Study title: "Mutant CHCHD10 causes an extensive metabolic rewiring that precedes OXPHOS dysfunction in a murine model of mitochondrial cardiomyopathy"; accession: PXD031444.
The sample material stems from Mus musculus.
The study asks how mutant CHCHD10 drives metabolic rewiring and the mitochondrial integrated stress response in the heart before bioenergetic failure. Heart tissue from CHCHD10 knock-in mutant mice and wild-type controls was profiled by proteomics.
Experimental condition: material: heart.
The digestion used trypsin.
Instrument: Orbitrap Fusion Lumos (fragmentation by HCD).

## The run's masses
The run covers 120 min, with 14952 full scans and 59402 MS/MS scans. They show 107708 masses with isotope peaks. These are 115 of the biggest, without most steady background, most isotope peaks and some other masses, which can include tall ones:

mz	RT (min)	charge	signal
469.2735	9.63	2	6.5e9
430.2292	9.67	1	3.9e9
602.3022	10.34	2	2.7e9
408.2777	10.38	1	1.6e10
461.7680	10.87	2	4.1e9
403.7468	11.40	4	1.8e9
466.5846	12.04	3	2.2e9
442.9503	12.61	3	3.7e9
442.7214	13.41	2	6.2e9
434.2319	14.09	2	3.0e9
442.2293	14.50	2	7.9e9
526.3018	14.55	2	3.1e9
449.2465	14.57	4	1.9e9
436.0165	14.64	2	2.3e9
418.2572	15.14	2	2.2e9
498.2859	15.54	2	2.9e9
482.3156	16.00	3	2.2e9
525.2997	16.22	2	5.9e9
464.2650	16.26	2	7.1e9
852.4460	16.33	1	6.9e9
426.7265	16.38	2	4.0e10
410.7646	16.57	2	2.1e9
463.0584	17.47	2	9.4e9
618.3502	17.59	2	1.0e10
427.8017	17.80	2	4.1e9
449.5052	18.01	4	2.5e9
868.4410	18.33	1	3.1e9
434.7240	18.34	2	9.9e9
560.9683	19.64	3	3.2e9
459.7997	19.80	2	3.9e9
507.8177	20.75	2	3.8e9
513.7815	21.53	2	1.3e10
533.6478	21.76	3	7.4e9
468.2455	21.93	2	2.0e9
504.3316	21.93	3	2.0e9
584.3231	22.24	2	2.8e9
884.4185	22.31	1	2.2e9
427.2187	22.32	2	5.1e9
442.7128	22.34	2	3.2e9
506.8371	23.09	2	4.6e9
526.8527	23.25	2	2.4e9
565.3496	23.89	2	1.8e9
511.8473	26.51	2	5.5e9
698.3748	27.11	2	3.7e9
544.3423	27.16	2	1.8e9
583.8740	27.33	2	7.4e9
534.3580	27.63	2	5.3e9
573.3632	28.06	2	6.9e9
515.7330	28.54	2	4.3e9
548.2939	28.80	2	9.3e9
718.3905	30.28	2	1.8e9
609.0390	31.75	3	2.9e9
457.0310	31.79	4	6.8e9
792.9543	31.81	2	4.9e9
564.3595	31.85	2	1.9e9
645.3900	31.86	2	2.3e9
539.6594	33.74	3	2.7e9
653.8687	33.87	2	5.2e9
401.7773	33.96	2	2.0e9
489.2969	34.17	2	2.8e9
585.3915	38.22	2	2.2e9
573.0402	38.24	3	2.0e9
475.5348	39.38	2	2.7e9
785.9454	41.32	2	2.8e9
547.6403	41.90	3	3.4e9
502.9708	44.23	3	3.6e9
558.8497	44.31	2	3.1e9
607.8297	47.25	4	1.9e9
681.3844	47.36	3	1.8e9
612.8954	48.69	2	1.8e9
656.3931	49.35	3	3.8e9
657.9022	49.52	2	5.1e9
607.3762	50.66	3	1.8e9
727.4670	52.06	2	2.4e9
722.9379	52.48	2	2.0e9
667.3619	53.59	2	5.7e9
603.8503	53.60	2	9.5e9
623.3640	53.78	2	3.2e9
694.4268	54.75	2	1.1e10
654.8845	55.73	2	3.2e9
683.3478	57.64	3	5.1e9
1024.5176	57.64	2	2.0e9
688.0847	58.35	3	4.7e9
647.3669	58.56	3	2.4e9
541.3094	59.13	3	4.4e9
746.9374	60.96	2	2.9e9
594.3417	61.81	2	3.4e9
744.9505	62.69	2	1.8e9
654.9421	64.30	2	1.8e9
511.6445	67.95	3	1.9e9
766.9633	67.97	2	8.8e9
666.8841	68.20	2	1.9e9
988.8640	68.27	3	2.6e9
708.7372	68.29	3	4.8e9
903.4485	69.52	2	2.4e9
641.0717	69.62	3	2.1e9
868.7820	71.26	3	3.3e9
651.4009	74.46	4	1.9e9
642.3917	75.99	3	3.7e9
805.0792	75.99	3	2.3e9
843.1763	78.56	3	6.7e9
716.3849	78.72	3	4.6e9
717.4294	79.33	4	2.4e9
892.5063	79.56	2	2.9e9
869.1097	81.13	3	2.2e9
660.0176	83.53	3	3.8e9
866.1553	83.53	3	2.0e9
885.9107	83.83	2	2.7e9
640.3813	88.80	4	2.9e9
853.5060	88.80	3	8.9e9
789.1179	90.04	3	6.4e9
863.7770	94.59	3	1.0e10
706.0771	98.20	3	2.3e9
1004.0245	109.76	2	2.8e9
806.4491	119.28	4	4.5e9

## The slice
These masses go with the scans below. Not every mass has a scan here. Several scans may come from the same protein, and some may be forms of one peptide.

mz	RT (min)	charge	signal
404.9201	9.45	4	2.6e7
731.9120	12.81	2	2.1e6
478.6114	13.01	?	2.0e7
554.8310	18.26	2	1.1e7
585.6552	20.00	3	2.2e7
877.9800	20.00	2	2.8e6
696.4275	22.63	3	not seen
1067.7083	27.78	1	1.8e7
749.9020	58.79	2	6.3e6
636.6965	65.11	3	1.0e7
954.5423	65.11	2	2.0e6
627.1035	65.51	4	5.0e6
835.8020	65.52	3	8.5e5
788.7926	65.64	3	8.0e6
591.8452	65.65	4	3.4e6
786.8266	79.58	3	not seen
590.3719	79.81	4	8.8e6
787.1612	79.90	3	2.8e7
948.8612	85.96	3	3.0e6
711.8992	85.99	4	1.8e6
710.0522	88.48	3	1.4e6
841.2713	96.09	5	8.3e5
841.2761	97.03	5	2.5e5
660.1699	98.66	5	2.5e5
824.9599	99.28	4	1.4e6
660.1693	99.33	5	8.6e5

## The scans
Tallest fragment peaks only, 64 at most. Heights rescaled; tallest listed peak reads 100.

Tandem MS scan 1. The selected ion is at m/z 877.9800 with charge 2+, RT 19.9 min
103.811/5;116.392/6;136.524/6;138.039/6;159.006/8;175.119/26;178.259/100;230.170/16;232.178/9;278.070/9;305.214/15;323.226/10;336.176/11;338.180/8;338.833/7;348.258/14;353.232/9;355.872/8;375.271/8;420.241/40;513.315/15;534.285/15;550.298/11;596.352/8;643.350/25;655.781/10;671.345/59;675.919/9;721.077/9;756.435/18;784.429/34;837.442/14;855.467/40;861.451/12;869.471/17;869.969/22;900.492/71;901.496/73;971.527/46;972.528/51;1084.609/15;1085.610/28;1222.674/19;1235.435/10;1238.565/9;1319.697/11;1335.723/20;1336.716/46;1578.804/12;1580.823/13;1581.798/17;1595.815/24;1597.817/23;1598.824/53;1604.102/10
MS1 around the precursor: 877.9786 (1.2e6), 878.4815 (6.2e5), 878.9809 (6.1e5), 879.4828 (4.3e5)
Assignment: [TMTpro]-DNHLAPGQQTTLR - secure
Protein: Complement C3 (C3, P01027)
Interpreted peaks: 175.119 (y1), 900.492 (y8), 971.527 (y9), 1084.609 (y10), 1335.723 (y12), 420.241 (b1), 534.285 (b2), 671.345 (b3), 784.429 (b4), 855.467 (b5), 1580.823 (b12), 837.442 (b5-H2O), 643.350 (a3), 756.435 (a4), 869.471 (prec-NH3^2), 305.214 (intact tag), 869.969 (prec-NH3^2 M+1), 901.496 (y8 M+1), 972.528 (y9 M+1)

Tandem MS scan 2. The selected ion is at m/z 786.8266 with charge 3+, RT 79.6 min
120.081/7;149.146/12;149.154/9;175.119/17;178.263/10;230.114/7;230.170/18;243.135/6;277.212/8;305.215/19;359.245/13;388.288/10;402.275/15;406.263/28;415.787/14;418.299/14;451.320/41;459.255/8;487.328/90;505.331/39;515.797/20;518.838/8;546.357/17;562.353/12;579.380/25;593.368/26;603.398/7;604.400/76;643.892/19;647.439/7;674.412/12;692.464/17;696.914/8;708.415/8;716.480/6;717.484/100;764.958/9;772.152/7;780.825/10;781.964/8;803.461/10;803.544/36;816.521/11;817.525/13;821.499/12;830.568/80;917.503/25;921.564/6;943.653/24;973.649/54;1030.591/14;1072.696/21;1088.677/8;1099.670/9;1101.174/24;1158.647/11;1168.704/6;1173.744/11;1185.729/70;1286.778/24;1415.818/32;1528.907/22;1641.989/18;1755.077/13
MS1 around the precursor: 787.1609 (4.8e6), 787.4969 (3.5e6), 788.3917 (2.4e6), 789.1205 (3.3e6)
Assignment: [TMTpro]-TVVILIETPDGIPVK[TMTpro]R - secure
Protein: Complement C3 (C3, P01027)
Interpreted peaks: 175.119 (y1), 803.544 (y4), 402.275 (y4^2), 973.649 (y6), 487.328 (y6^2), 1088.677 (y7), 1185.729 (y8), 593.368 (y8^2), 1286.778 (y9), 643.892 (y9^2), 1415.818 (y10), 708.415 (y10^2), 1528.907 (y11), 764.958 (y11^2), 1641.989 (y12), 821.499 (y12^2), 1755.077 (y13), 406.263 (b1), 505.331 (b2), 604.400 (b3), 717.484 (b4), 830.568 (b5), 943.653 (b6), 1072.696 (b7), 1173.744 (b8), 1168.704 (y8-NH3), 780.825 (prec-H2O^3), 243.135 (int. IE), 305.215 (intact tag)

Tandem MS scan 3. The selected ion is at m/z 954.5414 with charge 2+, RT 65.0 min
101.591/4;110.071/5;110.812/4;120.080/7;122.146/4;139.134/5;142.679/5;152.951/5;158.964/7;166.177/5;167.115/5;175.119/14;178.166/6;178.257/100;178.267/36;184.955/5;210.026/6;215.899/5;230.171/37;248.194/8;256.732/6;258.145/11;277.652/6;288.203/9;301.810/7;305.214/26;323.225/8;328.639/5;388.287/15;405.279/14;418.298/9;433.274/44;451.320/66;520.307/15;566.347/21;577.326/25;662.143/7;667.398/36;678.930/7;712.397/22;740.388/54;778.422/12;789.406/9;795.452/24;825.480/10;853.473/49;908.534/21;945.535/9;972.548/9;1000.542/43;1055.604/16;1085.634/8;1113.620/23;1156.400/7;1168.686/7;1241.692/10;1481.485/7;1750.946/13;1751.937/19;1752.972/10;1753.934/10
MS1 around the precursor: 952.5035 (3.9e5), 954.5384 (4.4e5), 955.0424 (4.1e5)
Assignment: [TMTpro]-QSGYLFIQTDK[TMTpro] - secure
Protein: Complement C3 (C3, P01027)
Interpreted peaks: 451.320 (y1), 566.347 (y2), 667.398 (y3), 795.452 (y4), 908.534 (y5), 1055.604 (y6), 1168.686 (y7), 433.274 (b1), 520.307 (b2), 577.326 (b3), 740.388 (b4), 853.473 (b5), 1000.542 (b6), 1113.620 (b7), 1241.692 (b8), 778.422 (y4-NH3), 405.279 (a1), 712.397 (a4), 825.480 (a5), 972.548 (a6), 1085.634 (a7), 945.535 (prec-H2O^2), 120.080 (F immonium), 305.214 (intact tag)

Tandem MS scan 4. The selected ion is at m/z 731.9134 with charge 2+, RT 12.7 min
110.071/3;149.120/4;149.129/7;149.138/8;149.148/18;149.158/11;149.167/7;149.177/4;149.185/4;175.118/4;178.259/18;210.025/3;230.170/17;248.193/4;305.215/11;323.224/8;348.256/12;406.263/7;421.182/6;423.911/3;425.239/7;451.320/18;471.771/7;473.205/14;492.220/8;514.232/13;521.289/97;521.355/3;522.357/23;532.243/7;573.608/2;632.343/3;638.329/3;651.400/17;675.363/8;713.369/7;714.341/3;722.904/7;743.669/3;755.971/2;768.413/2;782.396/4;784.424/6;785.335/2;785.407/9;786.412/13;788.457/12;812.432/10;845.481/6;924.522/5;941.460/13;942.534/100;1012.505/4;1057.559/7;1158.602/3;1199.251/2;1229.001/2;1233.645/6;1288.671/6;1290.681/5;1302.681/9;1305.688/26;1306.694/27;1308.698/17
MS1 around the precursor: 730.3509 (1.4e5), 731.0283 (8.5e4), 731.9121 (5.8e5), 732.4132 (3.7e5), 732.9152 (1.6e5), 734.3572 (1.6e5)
Assignment: [TMTpro]-TDPGHEAK[TMTpro] - secure
Protein: Complement C3 (C3, P01027)
Interpreted peaks: 451.320 (y1), 522.357 (y2), 651.400 (y3), 788.457 (y4), 845.481 (y5), 942.534 (y6), 471.771 (y6^2), 1057.559 (y7), 406.263 (b1), 521.289 (b2), 675.363 (b4), 941.460 (b6), 1012.505 (b7), 924.522 (y6-H2O), 722.904 (prec-H2O^2), 421.182 (int. PGHE), 492.220 (int. PGHEA), 110.071 (H immonium), 305.215 (intact tag)

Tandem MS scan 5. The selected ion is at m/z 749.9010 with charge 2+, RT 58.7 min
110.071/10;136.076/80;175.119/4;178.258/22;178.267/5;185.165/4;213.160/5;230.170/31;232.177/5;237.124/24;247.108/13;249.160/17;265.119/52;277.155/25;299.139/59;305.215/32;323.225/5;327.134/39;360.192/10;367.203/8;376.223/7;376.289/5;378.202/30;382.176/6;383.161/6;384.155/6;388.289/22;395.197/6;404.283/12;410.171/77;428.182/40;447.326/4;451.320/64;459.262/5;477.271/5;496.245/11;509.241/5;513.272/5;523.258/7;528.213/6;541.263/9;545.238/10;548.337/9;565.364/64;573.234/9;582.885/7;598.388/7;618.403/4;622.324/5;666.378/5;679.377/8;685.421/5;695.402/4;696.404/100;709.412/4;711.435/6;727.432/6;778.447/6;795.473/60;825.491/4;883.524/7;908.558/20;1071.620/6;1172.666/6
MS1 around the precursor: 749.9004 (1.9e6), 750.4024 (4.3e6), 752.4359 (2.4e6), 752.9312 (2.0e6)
Assignment: YYTYLVMNK[TMTpro] - secure
Protein: Complement C3 (C3, P01027)
Interpreted peaks: 451.320 (y1), 565.364 (y2), 696.404 (y3), 795.473 (y4), 908.558 (y5), 1071.620 (y6), 1172.666 (y7), 327.134 (b2), 428.182 (b3), 548.337 (y2-NH3), 679.377 (y3-NH3), 778.447 (y4-NH3), 410.171 (b3-H2O), 573.234 (b4-H2O), 299.139 (a2), 185.165 (int. LV-CO), 213.160 (int. LV), 237.124 (int. YT-CO), 247.108 (int. YT-H2O), 249.160 (int. YL-CO), 265.119 (int. YT), 277.155 (int. YL), 360.192 (int. TYL-H2O), 376.223 (int. YLV), 378.202 (int. TYL), 477.271 (int. TYLV), 541.263 (int. YTYL), 136.076 (Y immonium), 305.215 (intact tag)

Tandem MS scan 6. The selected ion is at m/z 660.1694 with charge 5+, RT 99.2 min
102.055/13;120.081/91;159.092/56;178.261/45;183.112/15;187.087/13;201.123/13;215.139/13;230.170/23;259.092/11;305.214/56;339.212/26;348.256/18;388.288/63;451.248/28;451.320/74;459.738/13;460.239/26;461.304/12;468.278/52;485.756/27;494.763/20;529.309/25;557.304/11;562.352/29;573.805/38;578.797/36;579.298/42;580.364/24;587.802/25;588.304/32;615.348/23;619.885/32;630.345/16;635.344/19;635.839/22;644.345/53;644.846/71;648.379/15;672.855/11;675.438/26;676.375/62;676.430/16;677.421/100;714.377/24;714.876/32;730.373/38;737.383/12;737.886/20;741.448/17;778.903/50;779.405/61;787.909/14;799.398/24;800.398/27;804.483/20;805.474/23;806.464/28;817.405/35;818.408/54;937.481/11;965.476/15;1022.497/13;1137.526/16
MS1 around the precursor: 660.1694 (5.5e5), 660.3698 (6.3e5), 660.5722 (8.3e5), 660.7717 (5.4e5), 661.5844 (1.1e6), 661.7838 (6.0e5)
Assignment: [TMTpro]-SHFPQSWLWTIEELK[TMTpro]EPEK[TMTpro] - secure
Protein: Complement C3 (C3, P01027)
Interpreted peaks: 451.320 (y1), 580.364 (y2), 677.421 (y3), 339.212 (y3^2), 806.464 (y4), 619.885 (y5^2), 676.430 (y6^2), 805.474 (y8^2), 529.309 (b2), 676.375 (b3), 451.248 (b5^2), 494.763 (b6^2), 587.802 (b7^2), 644.345 (b8^2), 737.383 (b9^2), 787.909 (b10^2), 562.352 (y2-H2O), 485.756 (b6-H2O^2), 578.797 (b7-H2O^2), 635.344 (b8-H2O^2), 778.903 (b10-H2O^2), 648.379 (a3), 215.139 (int. TI), 259.092 (int. EE), 675.438 (int. ELK[TMTpro]), 804.483 (int. EELK[TMTpro]), 102.055 (E immonium), 120.081 (F immonium), 159.092 (W immonium), 305.214 (intact tag), 579.298 (b7-H2O^2 M+1), 588.304 (b7^2 M+1), 644.846 (b8^2 M+1), 737.886 (b9^2 M+1), 779.405 (b10-H2O^2 M+1)

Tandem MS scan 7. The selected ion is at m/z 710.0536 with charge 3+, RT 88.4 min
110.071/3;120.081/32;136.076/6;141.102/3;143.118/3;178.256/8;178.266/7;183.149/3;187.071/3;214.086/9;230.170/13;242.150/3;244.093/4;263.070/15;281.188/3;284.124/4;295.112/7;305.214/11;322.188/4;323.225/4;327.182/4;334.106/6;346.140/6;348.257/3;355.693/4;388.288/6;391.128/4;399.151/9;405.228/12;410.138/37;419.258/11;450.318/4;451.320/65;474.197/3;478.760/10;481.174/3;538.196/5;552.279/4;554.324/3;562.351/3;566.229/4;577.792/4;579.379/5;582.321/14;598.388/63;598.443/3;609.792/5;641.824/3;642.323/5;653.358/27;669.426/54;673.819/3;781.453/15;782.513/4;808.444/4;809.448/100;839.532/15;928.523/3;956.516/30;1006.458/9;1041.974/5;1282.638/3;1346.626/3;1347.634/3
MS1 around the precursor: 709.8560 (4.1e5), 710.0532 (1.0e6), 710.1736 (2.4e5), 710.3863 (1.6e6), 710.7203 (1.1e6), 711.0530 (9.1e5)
Assignment: [TMTpro]-NYAGVFM[Oxidation]DAGLAFK[TMTpro] - secure
Protein: Complement C3 (C3, P01027)
Interpreted peaks: 451.320 (y1), 598.388 (y2), 669.426 (y3), 782.513 (y4), 839.532 (y5), 419.258 (b1), 582.321 (b2), 653.358 (b3), 809.448 (b5), 956.516 (b6), 1346.626 (b10), 1282.638 (b10-CH4SO), 554.324 (a2), 781.453 (a5), 928.523 (a6), 187.071 (int. DA), 242.150 (int. AGL), 244.093 (int. DAG), 263.070 (int. M[Oxidation]D), 295.112 (int. FM[Oxidation]), 334.106 (int. M[Oxidation]DA), 391.128 (int. M[Oxidation]DAG), 410.138 (int. FM[Oxidation]D), 481.174 (int. FM[Oxidation]DA), 120.081 (F immonium), 136.076 (Y immonium), 305.214 (intact tag), 1347.634 (b10 M+1)

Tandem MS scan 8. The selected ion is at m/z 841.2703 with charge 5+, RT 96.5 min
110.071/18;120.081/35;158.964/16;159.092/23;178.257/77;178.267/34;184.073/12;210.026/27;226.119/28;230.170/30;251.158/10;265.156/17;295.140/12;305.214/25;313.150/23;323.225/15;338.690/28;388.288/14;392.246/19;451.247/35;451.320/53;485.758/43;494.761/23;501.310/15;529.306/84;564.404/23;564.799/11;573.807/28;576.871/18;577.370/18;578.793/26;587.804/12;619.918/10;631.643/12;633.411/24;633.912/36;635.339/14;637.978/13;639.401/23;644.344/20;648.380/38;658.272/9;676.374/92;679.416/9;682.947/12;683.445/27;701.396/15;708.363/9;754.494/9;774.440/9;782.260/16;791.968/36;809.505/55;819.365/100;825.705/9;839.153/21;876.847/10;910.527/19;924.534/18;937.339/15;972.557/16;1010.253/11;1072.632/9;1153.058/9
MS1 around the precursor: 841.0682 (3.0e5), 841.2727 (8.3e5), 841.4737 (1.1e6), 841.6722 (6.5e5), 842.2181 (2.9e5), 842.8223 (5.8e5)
Against scan 6, this peptide measures about 905.50 Da heavier. The peaks in common include scan 6's b2, b3, b5^2, b6^2, b7^2, b8^2 and y1. Shifted by that mass, divided by the ion's charge: scan 6's y3^2 to 791.968 (y9^2 here), y5^2 to 1072.632 (y11^2 here).
Assignment: [TMTpro]-SHFPQSWLWTIEELK[TMTpro]EPEK[TMTpro]N[Deamidated]GISTK[TMTpro] - secure
Protein: Complement C3 (C3, P01027)
Interpreted peaks: 451.320 (y1), 639.401 (y3), 809.505 (y5), 924.534 (y6), 791.968 (y9^2), 1072.632 (y11^2), 839.153 (y14^3), 876.847 (y15^3), 910.527 (y16^3), 972.557 (y17^3), 1010.253 (y18^3), 392.246 (b1), 529.306 (b2), 265.156 (b2^2), 676.374 (b3), 338.690 (b3^2), 451.247 (b5^2), 494.761 (b6^2), 587.804 (b7^2), 644.344 (b8^2), 485.758 (b6-H2O^2), 578.793 (b7-H2O^2), 635.339 (b8-H2O^2), 501.310 (a2), 648.380 (a3), 226.119 (int. PQ), 295.140 (int. PQS-H2O), 313.150 (int. PQS), 110.071 (H immonium), 120.081 (F immonium), 159.092 (W immonium), 305.214 (intact tag)

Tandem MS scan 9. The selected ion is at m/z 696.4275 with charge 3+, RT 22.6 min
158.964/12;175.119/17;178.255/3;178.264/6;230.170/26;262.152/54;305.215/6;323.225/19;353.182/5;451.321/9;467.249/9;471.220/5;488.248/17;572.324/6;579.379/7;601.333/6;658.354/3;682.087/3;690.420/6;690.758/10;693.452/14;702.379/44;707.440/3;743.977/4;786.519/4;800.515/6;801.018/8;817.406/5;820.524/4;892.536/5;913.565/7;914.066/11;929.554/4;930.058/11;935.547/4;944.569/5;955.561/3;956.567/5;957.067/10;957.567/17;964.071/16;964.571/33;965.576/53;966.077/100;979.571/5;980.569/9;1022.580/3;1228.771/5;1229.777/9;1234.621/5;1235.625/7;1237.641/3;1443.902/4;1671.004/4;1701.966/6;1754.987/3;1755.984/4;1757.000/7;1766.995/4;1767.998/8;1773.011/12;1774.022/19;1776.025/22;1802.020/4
Assignment: [TMTpro]-TK[TMTpro]K[TMTpro]DTLPESR - secure
Protein: Complement C3 (C3, P01027)
Interpreted peaks: 175.119 (y1), 262.152 (y2), 488.248 (y4), 601.333 (y5), 702.379 (y6), 817.406 (y7), 693.452 (b4^2), 743.977 (b5^2), 800.515 (b6^2), 913.565 (b8^2), 471.220 (y4-NH3), 690.420 (prec-H2O^3), 690.758 (prec-NH3^3), 305.215 (intact tag), 801.018 (b6^2 M+1), 914.066 (b8^2 M+1)

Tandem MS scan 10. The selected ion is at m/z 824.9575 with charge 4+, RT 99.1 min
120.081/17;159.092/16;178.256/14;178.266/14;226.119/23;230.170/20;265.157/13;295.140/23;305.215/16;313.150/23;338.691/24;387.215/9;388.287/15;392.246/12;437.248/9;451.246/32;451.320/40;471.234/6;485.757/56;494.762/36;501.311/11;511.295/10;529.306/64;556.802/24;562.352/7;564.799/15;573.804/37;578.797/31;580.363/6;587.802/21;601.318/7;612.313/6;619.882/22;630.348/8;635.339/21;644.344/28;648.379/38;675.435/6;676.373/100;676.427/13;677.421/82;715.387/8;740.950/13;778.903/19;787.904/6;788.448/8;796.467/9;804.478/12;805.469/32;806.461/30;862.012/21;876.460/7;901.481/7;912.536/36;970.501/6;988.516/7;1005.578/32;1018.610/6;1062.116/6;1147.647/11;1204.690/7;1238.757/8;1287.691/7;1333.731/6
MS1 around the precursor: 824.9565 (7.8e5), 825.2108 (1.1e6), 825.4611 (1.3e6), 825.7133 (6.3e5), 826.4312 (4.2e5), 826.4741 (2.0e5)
Same neutral mass as scan 6, in a different charge state and at about the same time. Recurring here: scan 6's b10^2, y1, y2, y3, y4, y5^2, y6^2 and y8^2.
Assignment: [TMTpro]-SHFPQSWLWTIEELK[TMTpro]EPEK[TMTpro] - secure
Protein: Complement C3 (C3, P01027)
Interpreted peaks: 451.320 (y1), 580.363 (y2), 677.421 (y3), 806.461 (y4), 1238.757 (y5), 619.882 (y5^2), 676.427 (y6^2), 740.950 (y7^2), 805.469 (y8^2), 862.012 (y9^2), 912.536 (y10^2), 1005.578 (y11^2), 1062.116 (y12^2), 392.246 (b1), 529.306 (b2), 265.157 (b2^2), 676.373 (b3), 338.691 (b3^2), 387.215 (b4^2), 901.481 (b5), 451.246 (b5^2), 988.516 (b6), 494.762 (b6^2), 587.802 (b7^2), 1287.691 (b8), 644.344 (b8^2), 787.904 (b10^2), 562.352 (y2-H2O), 788.448 (y4-H2O), 796.467 (y8-H2O^2), 511.295 (b2-H2O), 970.501 (b6-H2O), 485.757 (b6-H2O^2), 578.797 (b7-H2O^2), 635.339 (b8-H2O^2), 778.903 (b10-H2O^2), 501.311 (a2), 648.379 (a3), 226.119 (int. PQ), 295.140 (int. PQS-H2O), 313.150 (int. PQS), 612.313 (int. PQSWL), 675.435 (int. ELK[TMTpro]), 804.478 (int. EELK[TMTpro]), 120.081 (F immonium), 159.092 (W immonium), 305.215 (intact tag)

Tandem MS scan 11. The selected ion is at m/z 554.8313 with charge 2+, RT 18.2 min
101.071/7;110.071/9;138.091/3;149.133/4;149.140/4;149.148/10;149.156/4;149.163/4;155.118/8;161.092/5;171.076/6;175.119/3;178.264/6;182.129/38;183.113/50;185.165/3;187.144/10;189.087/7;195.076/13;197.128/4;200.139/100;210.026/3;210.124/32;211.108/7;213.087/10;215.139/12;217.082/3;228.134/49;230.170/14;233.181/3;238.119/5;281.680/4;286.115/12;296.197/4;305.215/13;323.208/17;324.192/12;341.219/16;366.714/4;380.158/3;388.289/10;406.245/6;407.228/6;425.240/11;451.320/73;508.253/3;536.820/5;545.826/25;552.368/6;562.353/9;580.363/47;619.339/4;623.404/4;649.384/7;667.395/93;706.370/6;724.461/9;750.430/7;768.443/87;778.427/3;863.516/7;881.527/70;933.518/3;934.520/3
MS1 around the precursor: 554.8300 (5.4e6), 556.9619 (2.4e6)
Assignment: QVLTSEK[TMTpro] - secure
Protein: Complement C3 (C3, P01027)
Interpreted peaks: 451.320 (y1), 580.363 (y2), 667.395 (y3), 768.443 (y4), 881.527 (y5), 228.134 (b2), 341.219 (b3), 562.353 (y2-H2O), 649.384 (y3-H2O), 750.430 (y4-H2O), 863.516 (y5-H2O), 210.124 (b2-H2O), 211.108 (b2-NH3), 323.208 (b3-H2O), 324.192 (b3-NH3), 425.240 (b4-NH3), 101.071 (a1), 200.139 (a2), 545.826 (prec-H2O^2), 161.092 (int. TS-CO), 171.076 (int. TS-H2O), 187.144 (int. LT-CO), 189.087 (int. TS), 197.128 (int. LT-H2O), 215.139 (int. LT), 217.082 (int. SE), 305.215 (intact tag)

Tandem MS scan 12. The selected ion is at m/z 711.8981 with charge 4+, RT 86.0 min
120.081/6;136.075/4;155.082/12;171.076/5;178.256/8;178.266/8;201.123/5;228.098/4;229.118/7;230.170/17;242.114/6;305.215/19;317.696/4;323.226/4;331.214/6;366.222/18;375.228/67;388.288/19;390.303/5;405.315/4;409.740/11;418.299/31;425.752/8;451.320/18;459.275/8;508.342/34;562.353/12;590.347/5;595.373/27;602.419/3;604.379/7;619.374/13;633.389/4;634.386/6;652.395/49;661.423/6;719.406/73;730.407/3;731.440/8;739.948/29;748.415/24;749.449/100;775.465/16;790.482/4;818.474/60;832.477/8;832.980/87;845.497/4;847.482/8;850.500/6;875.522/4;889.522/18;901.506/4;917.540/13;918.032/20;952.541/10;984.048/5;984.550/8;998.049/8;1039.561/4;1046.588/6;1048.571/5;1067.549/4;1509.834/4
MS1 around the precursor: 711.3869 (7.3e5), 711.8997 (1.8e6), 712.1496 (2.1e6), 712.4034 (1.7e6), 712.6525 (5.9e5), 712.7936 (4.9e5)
Assignment: [TMTpro]-IWDVVEK[TMTpro]ADIGC[Carbamidomethyl]TPGSGK[TMTpro] - secure
Protein: Complement C3 (C3, P01027)
Interpreted peaks: 451.320 (y1), 508.342 (y2), 595.373 (y3), 652.395 (y4), 749.449 (y5), 375.228 (y5^2), 850.500 (y6), 425.752 (y6^2), 1067.549 (y8), 418.299 (b1), 604.379 (b2), 719.406 (b3), 818.474 (b4), 917.540 (b5), 1046.588 (b6), 739.948 (b7^2), 775.465 (b8^2), 832.980 (b9^2), 889.522 (b10^2), 918.032 (b11^2), 998.049 (b12^2), 1048.571 (b13^2), 634.386 (y4-H2O), 317.696 (y4-H2O^2), 731.440 (y5-H2O), 366.222 (y5-H2O^2), 1039.561 (b13-H2O^2), 390.303 (a1), 790.482 (a4), 155.082 (int. PG), 201.123 (int. VE-CO), 229.118 (int. VE), 242.114 (int. PGS), 562.353 (int. EK[TMTpro]), 619.374 (int. K[TMTpro]AD), 633.389 (int. EK[TMTpro]A), 661.423 (int. VEK[TMTpro]), 748.415 (int. EK[TMTpro]AD), 305.215 (intact tag)

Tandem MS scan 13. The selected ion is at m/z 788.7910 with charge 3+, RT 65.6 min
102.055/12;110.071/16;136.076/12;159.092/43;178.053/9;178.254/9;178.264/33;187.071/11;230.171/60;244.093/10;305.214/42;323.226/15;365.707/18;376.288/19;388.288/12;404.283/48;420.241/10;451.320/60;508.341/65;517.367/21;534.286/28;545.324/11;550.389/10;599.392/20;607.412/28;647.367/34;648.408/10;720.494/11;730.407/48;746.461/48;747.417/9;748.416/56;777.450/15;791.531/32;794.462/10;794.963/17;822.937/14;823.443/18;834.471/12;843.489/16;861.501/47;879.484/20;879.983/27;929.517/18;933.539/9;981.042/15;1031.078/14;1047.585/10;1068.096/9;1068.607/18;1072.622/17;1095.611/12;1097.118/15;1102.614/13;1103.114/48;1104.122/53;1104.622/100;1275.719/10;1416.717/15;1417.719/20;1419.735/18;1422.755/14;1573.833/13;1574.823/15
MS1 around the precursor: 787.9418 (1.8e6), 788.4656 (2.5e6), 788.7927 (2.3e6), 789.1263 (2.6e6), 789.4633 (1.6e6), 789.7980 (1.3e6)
Assignment: [TMTpro]-VLMEGVRPSNADALVGK[TMTpro] - secure
Protein: Complement C3 (C3, P01027)
Interpreted peaks: 451.320 (y1), 508.341 (y2), 607.412 (y3), 720.494 (y4), 791.531 (y5), 1275.719 (y10), 794.462 (y13^2), 981.042 (y16^2), 404.283 (b1), 517.367 (b2), 648.408 (b3), 777.450 (b4), 834.471 (b5), 933.539 (b6), 545.324 (b7^2), 1573.833 (b12), 822.937 (b13^2), 879.484 (b14^2), 1072.622 (b7-NH3), 376.288 (a1), 102.055 (E immonium), 305.214 (intact tag), 794.963 (y13^2 M+1), 823.443 (b13^2 M+1), 879.983 (b14^2 M+1), 1574.823 (b12 M+1)

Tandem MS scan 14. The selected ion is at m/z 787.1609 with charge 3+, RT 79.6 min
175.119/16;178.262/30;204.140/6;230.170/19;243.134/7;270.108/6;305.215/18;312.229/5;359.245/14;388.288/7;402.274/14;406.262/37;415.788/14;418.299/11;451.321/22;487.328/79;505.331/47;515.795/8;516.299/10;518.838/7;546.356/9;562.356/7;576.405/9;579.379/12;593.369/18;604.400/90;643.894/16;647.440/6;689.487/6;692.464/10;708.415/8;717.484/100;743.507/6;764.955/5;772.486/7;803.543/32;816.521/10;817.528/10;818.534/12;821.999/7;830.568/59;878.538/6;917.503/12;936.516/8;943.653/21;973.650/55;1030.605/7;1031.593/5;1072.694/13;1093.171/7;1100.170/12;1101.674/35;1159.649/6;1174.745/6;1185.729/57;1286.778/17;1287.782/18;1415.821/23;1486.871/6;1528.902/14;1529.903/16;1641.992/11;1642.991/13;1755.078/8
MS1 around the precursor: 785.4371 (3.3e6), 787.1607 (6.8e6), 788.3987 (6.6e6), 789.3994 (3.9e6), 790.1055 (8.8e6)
Assignment: [TMTpro]-TVVILIETPDGIPVK[TMTpro]R at M+1 - secure
Protein: Complement C3 (C3, P01027)
Interpreted peaks: 175.119 (y1), 803.543 (y4), 402.274 (y4^2), 973.650 (y6), 487.328 (y6^2), 1185.729 (y8), 593.369 (y8^2), 1286.778 (y9), 643.894 (y9^2), 1415.821 (y10), 708.415 (y10^2), 1528.902 (y11), 764.955 (y11^2), 1641.992 (y12), 1755.078 (y13), 406.262 (b1), 505.331 (b2), 604.400 (b3), 717.484 (b4), 830.568 (b5), 943.653 (b6), 1072.694 (b7), 576.405 (a3), 689.487 (a4), 243.134 (int. IE), 270.108 (int. PDG), 312.229 (int. VVI), 305.215 (intact tag), 1287.782 (y9 M+1), 1529.903 (y11 M+1), 1642.991 (y12 M+1)

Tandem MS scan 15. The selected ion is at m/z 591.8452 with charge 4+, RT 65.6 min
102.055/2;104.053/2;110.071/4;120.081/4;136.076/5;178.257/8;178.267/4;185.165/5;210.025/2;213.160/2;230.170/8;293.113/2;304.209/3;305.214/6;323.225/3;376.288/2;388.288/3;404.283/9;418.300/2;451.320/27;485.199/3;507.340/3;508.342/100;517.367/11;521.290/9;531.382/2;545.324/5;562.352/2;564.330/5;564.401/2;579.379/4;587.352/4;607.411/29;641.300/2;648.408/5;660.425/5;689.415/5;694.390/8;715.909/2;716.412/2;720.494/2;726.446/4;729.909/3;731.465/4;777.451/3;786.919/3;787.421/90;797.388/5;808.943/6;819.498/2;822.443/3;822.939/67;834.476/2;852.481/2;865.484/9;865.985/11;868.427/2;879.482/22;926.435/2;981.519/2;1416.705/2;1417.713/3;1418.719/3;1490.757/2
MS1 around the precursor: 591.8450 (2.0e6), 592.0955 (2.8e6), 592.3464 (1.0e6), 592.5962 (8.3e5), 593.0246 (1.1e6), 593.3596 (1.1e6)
The same neutral mass as scan 13, at another charge and at about the same time. Recurring here: that scan's b5, b7^2, b13^2, b14^2, y1, y2, y3 and y4.
Assignment: [TMTpro]-VLMEGVRPSNADALVGK[TMTpro] - secure
Protein: Complement C3 (C3, P01027)
Interpreted peaks: 451.320 (y1), 508.342 (y2), 607.411 (y3), 304.209 (y3^2), 720.494 (y4), 716.412 (y11^2), 404.283 (b1), 517.367 (b2), 648.408 (b3), 777.451 (b4), 834.476 (b5), 545.324 (b7^2), 694.390 (b10^2), 729.909 (b11^2), 787.421 (b12^2), 822.939 (b13^2), 879.482 (b14^2), 376.288 (a1), 185.165 (int. LV-CO), 213.160 (int. LV), 485.199 (int. PSNAD), 102.055 (E immonium), 104.053 (M immonium), 305.214 (intact tag)

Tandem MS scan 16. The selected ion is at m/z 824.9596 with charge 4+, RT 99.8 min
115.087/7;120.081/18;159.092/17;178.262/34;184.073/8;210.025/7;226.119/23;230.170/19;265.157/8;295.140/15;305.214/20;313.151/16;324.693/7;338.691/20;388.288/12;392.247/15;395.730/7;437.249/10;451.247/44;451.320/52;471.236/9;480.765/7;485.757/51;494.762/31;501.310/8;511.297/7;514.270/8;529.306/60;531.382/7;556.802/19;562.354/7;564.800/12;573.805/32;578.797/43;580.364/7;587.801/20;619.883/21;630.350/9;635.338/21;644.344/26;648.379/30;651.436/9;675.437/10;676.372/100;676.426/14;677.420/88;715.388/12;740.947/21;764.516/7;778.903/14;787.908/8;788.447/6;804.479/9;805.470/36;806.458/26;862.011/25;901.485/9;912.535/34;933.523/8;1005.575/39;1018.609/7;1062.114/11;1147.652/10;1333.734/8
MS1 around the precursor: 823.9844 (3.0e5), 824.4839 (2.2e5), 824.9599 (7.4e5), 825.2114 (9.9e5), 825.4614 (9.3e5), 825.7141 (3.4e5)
Same neutral mass as scan 6, in a different charge state. Recurring here: that scan's b10^2, y1, y2, y3, y4, y5^2, y6^2 and y8^2.
Assignment: [TMTpro]-SHFPQSWLWTIEELK[TMTpro]EPEK[TMTpro] - secure
Protein: Complement C3 (C3, P01027)
Interpreted peaks: 451.320 (y1), 580.364 (y2), 677.420 (y3), 806.458 (y4), 619.883 (y5^2), 676.426 (y6^2), 740.947 (y7^2), 805.470 (y8^2), 862.011 (y9^2), 912.535 (y10^2), 1005.575 (y11^2), 1062.114 (y12^2), 392.247 (b1), 529.306 (b2), 265.157 (b2^2), 676.372 (b3), 338.691 (b3^2), 901.485 (b5), 451.247 (b5^2), 494.762 (b6^2), 587.801 (b7^2), 644.344 (b8^2), 787.908 (b10^2), 562.354 (y2-H2O), 788.447 (y4-H2O), 511.297 (b2-H2O), 485.757 (b6-H2O^2), 578.797 (b7-H2O^2), 635.338 (b8-H2O^2), 778.903 (b10-H2O^2), 501.310 (a2), 648.379 (a3), 226.119 (int. PQ), 295.140 (int. PQS-H2O), 313.151 (int. PQS), 675.437 (int. ELK[TMTpro]), 804.479 (int. EELK[TMTpro]), 120.081 (F immonium), 159.092 (W immonium), 305.214 (intact tag)

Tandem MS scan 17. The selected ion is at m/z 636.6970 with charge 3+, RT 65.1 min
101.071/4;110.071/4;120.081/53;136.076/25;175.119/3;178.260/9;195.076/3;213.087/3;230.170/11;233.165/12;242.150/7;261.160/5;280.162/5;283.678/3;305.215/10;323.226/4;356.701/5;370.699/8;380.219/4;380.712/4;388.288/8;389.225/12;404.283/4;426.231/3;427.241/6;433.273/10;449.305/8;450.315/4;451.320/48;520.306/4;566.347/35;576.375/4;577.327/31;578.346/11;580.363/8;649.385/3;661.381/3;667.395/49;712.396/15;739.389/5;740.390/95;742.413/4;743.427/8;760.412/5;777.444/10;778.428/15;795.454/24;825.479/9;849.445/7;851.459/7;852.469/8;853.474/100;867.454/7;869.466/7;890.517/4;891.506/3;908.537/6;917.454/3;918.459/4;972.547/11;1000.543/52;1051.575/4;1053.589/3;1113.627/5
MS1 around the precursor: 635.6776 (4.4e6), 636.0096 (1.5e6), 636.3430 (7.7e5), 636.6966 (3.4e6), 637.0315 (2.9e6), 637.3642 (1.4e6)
The same neutral mass as scan 3, in a different charge state and at about the same time. The peaks in common include that scan's b5, b6, b7, y1, y2, y3, y4 and y5.
Assignment: [TMTpro]-QSGYLFIQTDK[TMTpro] - secure
Protein: Complement C3 (C3, P01027)
Interpreted peaks: 451.320 (y1), 566.347 (y2), 283.678 (y2^2), 667.395 (y3), 795.454 (y4), 908.537 (y5), 433.273 (b1), 520.306 (b2), 577.327 (b3), 740.390 (b4), 853.474 (b5), 1000.543 (b6), 1113.627 (b7), 649.385 (y3-H2O), 777.444 (y4-H2O), 778.428 (y4-NH3), 389.225 (y4-H2O^2), 891.506 (y5-NH3), 712.396 (a4), 825.479 (a5), 972.547 (a6), 233.165 (int. LF-CO), 242.150 (int. IQ), 261.160 (int. LF), 101.071 (Q immonium), 120.081 (F immonium), 136.076 (Y immonium), 305.215 (intact tag)

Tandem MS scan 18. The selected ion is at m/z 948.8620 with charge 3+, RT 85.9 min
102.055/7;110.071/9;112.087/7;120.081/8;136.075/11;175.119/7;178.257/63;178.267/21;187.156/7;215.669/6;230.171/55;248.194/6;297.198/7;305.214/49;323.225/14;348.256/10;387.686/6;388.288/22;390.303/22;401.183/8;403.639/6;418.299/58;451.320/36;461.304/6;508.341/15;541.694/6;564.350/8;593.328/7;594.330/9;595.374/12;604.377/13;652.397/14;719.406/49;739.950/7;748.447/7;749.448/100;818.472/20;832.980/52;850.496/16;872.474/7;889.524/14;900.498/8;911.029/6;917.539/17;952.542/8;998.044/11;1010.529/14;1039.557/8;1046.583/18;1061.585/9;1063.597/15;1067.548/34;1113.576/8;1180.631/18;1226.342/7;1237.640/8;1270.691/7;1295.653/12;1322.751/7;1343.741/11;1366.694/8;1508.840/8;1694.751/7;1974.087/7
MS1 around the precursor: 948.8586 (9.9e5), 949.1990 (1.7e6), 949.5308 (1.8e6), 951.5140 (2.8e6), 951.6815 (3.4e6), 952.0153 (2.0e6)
Same neutral mass as scan 12, at another charge and at about the same time. Shared peaks include scan 12's b12^2, y1, y2, y3, y4, y5, y6 and y8.
Assignment: [TMTpro]-IWDVVEK[TMTpro]ADIGC[Carbamidomethyl]TPGSGK[TMTpro] - secure
Protein: Complement C3 (C3, P01027)
Interpreted peaks: 451.320 (y1), 508.341 (y2), 595.374 (y3), 652.397 (y4), 749.448 (y5), 850.496 (y6), 1010.529 (y7), 1067.548 (y8), 1180.631 (y9), 1295.653 (y10), 1366.694 (y11), 1063.597 (y15^2), 418.299 (b1), 604.377 (b2), 719.406 (b3), 818.472 (b4), 917.539 (b5), 1046.583 (b6), 739.950 (b7^2), 832.980 (b9^2), 889.524 (b10^2), 998.044 (b12^2), 1039.557 (b13-H2O^2), 390.303 (a1), 401.183 (int. WDV), 102.055 (E immonium), 305.214 (intact tag)

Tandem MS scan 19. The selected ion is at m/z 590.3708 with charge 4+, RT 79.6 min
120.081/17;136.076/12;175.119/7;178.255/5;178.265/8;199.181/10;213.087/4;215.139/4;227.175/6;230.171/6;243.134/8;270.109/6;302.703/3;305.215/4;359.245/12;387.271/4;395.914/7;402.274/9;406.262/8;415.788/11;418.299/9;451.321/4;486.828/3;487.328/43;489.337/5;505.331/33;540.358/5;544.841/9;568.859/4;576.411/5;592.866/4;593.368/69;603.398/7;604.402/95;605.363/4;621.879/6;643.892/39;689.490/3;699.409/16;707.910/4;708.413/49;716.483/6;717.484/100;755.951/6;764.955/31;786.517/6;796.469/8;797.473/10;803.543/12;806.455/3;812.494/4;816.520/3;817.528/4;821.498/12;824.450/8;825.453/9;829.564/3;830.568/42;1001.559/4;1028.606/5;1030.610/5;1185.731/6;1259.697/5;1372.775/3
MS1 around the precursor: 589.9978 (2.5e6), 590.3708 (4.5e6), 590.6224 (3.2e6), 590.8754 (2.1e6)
Same neutral mass as scan 2, at another charge and at about the same time. The peaks in common include that scan's y4^2, y6^2, y8, y8^2, y9^2, y10^2, y11^2 and y12^2.
Assignment: [TMTpro]-TVVILIETPDGIPVK[TMTpro]R - secure
Protein: Complement C3 (C3, P01027)
Interpreted peaks: 175.119 (y1), 803.543 (y4), 402.274 (y4^2), 487.328 (y6^2), 544.841 (y7^2), 1185.731 (y8), 593.368 (y8^2), 395.914 (y8^3), 643.892 (y9^2), 708.413 (y10^2), 764.955 (y11^2), 821.498 (y12^2), 406.262 (b1), 505.331 (b2), 604.402 (b3), 717.484 (b4), 830.568 (b5), 786.517 (y4-NH3), 699.409 (y10-H2O^2), 755.951 (y11-H2O^2), 812.494 (y12-H2O^2), 576.411 (a3), 689.490 (a4), 199.181 (int. IL-CO), 213.087 (int. PD), 215.139 (int. IE-CO), 227.175 (int. IL), 243.134 (int. IE), 270.109 (int. PDG), 305.215 (intact tag)

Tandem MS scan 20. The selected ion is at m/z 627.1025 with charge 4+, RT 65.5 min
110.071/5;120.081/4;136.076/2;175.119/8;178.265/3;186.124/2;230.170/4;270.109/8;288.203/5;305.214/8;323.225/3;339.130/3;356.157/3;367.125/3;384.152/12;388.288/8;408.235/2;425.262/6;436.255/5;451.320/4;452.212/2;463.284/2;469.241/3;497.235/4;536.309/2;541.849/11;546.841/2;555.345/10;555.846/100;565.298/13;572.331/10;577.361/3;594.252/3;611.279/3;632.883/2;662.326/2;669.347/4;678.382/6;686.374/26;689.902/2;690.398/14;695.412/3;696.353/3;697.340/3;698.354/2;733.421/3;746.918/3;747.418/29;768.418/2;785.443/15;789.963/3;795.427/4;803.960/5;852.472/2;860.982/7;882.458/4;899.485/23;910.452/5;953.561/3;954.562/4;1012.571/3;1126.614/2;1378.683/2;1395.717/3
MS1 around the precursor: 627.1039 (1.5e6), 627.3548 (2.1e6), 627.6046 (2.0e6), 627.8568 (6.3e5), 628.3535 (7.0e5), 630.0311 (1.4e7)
Assignment: [TMTpro]-MELK[TMTpro]PGDNLNVNFHLR - secure
Protein: Complement C3 (C3, P01027)
Interpreted peaks: 175.119 (y1), 288.203 (y2), 425.262 (y3), 572.331 (y4), 686.374 (y5), 785.443 (y6), 899.485 (y7), 1012.571 (y8), 1126.614 (y9), 1395.717 (y12), 698.354 (y12^2), 436.255 (b1), 565.298 (b2), 678.382 (b3), 555.846 (b4^2), 632.883 (b6^2), 690.398 (b7^2), 747.418 (b8^2), 803.960 (b9^2), 860.982 (b10^2), 408.235 (y3-NH3), 669.347 (y5-NH3), 768.418 (y6-NH3), 882.458 (y7-NH3), 1378.683 (y12-NH3), 546.841 (b4-H2O^2), 852.472 (b10-NH3^2), 270.109 (int. PGD), 384.152 (int. PGDN), 497.235 (int. PGDNL), 611.279 (int. PGDNLN), 110.071 (H immonium), 120.081 (F immonium), 305.214 (intact tag)

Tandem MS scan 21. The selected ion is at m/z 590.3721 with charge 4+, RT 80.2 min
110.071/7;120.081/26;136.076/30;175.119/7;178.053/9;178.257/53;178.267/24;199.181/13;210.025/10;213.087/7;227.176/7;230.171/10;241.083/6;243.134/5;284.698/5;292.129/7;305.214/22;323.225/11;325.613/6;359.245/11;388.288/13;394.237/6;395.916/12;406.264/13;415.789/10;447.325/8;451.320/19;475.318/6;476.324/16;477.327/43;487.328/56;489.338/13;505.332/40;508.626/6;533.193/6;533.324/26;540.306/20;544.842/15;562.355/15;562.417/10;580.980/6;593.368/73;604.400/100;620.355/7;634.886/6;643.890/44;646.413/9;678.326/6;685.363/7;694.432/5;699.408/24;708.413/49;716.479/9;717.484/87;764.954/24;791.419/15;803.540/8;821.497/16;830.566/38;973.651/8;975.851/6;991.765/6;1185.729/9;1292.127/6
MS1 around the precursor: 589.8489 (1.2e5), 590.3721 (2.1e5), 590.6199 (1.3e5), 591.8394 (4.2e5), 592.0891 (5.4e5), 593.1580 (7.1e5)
Same neutral mass as scan 2, in a different charge state. Recurring here: scan 2's y6, y6^2, y8, y8^2, y9^2, y10^2, y11^2 and y12^2.
Assignment: [TMTpro]-TVVILIETPDGIPVK[TMTpro]R - secure
Protein: Complement C3 (C3, P01027)
Interpreted peaks: 175.119 (y1), 803.540 (y4), 973.651 (y6), 487.328 (y6^2), 544.842 (y7^2), 1185.729 (y8), 593.368 (y8^2), 395.916 (y8^3), 643.890 (y9^2), 708.413 (y10^2), 764.954 (y11^2), 821.497 (y12^2), 406.264 (b1), 505.332 (b2), 604.400 (b3), 717.484 (b4), 830.566 (b5), 634.886 (y9-H2O^2), 699.408 (y10-H2O^2), 199.181 (int. IL-CO), 213.087 (int. PD), 227.176 (int. IL), 243.134 (int. IE), 305.214 (intact tag)

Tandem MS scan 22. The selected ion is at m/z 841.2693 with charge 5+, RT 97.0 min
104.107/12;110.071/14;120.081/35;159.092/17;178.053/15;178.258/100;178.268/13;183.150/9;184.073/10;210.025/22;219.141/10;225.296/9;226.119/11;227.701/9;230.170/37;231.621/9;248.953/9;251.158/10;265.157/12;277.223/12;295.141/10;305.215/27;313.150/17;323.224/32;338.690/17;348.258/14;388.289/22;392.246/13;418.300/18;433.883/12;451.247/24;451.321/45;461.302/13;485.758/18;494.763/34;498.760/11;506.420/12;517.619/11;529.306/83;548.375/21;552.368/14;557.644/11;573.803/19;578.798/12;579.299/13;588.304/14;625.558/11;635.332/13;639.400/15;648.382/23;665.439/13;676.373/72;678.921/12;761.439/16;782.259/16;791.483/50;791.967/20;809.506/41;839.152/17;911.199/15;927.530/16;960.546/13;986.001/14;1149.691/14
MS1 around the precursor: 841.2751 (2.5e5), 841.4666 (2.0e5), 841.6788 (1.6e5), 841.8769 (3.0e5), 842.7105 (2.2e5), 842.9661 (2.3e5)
Same precursor as scan 8. The peaks in common include scan 8's b3^2, b5^2, b6^2, y1, y3, y5, y9^2 and y14^3.
Assignment: [TMTpro]-SHFPQSWLWTIEELK[TMTpro]EPEK[TMTpro]N[Deamidated]GISTK[TMTpro] - probable
Protein: Complement C3 (C3, P01027)
Interpreted peaks: 451.321 (y1), 552.368 (y2), 639.400 (y3), 809.506 (y5), 678.921 (y7^2), 791.967 (y9^2), 839.152 (y14^3), 392.246 (b1), 529.306 (b2), 265.157 (b2^2), 676.373 (b3), 338.690 (b3^2), 451.247 (b5^2), 494.763 (b6^2), 485.758 (b6-H2O^2), 578.798 (b7-H2O^2), 648.382 (a3), 226.119 (int. PQ), 295.141 (int. PQS-H2O), 313.150 (int. PQS), 110.071 (H immonium), 120.081 (F immonium), 159.092 (W immonium), 305.215 (intact tag), 579.299 (b7-H2O^2 M+1)

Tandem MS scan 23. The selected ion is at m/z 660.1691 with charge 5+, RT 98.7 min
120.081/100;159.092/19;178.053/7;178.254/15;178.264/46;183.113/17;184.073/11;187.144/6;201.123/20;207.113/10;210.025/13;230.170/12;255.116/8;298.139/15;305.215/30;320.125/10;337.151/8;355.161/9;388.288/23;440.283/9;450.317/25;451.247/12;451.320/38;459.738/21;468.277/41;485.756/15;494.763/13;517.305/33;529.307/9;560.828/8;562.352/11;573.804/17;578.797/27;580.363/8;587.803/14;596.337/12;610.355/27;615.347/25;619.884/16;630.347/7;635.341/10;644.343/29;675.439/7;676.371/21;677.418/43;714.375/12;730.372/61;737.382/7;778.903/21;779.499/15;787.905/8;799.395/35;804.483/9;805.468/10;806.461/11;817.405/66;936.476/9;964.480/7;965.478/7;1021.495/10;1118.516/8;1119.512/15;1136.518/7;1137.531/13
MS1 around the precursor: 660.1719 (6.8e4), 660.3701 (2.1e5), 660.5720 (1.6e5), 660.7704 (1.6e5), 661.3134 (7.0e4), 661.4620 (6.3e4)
The same neutral mass as scan 16, at another charge. The peaks in common include that scan's b8^2, b10^2, y1, y2, y3, y4, y5^2 and y8^2.
Assignment: [TMTpro]-SHFPQSWLWTIEELK[TMTpro]EPEK[TMTpro] - secure
Protein: Complement C3 (C3, P01027)
Interpreted peaks: 451.320 (y1), 580.363 (y2), 677.418 (y3), 806.461 (y4), 619.884 (y5^2), 805.468 (y8^2), 529.307 (b2), 676.371 (b3), 451.247 (b5^2), 494.763 (b6^2), 587.803 (b7^2), 644.343 (b8^2), 737.382 (b9^2), 787.905 (b10^2), 562.352 (y2-H2O), 485.756 (b6-H2O^2), 578.797 (b7-H2O^2), 635.341 (b8-H2O^2), 778.903 (b10-H2O^2), 964.480 (b13-H2O^2), 675.439 (int. ELK[TMTpro]), 804.483 (int. EELK[TMTpro]), 120.081 (F immonium), 159.092 (W immonium), 305.215 (intact tag)

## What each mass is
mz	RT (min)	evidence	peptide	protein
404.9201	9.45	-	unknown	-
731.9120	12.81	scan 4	[TMTpro]-TDPGHEAK[TMTpro]	C3
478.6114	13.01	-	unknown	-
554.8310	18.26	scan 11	QVLTSEK[TMTpro]	C3
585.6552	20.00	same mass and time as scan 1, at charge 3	[TMTpro]-DNHLAPGQQTTLR	C3
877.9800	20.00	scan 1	[TMTpro]-DNHLAPGQQTTLR	C3
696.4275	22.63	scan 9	[TMTpro]-TK[TMTpro]K[TMTpro]DTLPESR	C3
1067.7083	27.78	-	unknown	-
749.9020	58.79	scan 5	YYTYLVMNK[TMTpro]	C3
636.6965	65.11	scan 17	[TMTpro]-QSGYLFIQTDK[TMTpro]	C3
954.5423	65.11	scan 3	[TMTpro]-QSGYLFIQTDK[TMTpro]	C3
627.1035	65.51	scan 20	[TMTpro]-MELK[TMTpro]PGDNLNVNFHLR	C3
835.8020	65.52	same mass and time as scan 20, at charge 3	[TMTpro]-MELK[TMTpro]PGDNLNVNFHLR	C3
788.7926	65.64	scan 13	[TMTpro]-VLMEGVRPSNADALVGK[TMTpro]	C3
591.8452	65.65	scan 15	[TMTpro]-VLMEGVRPSNADALVGK[TMTpro]	C3
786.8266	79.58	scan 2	[TMTpro]-TVVILIETPDGIPVK[TMTpro]R	C3
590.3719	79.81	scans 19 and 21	[TMTpro]-TVVILIETPDGIPVK[TMTpro]R	C3
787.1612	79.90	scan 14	[TMTpro]-TVVILIETPDGIPVK[TMTpro]R at M+1	C3
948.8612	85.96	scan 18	[TMTpro]-IWDVVEK[TMTpro]ADIGC[Carbamidomethyl]TPGSGK[TMTpro]	C3
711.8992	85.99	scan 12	[TMTpro]-IWDVVEK[TMTpro]ADIGC[Carbamidomethyl]TPGSGK[TMTpro]	C3
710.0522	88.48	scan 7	[TMTpro]-NYAGVFM[Oxidation]DAGLAFK[TMTpro]	C3
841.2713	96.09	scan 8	[TMTpro]-SHFPQSWLWTIEELK[TMTpro]EPEK[TMTpro]N[Deamidated]GISTK[TMTpro]	C3
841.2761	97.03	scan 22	[TMTpro]-SHFPQSWLWTIEELK[TMTpro]EPEK[TMTpro]N[Deamidated]GISTK[TMTpro]	C3
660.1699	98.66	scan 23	[TMTpro]-SHFPQSWLWTIEELK[TMTpro]EPEK[TMTpro]	C3
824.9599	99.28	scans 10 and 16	[TMTpro]-SHFPQSWLWTIEELK[TMTpro]EPEK[TMTpro]	C3
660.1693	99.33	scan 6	[TMTpro]-SHFPQSWLWTIEELK[TMTpro]EPEK[TMTpro]	C3

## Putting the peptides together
- Scans 1, 2, 3, 4, 5, 6, 7, 8, 9, 10, 11, 12, 13, 14, 15, 16, 17, 18, 19, 20, 21, 22 and 23: 13 peptides of Complement C3 (C3, P01027). These scans cover residues 68-74, 127-137, 163-178, 307-323, 426-435, 463-486, 489-497, 571-583, 615-646 and 765-789 of its 1663 residues.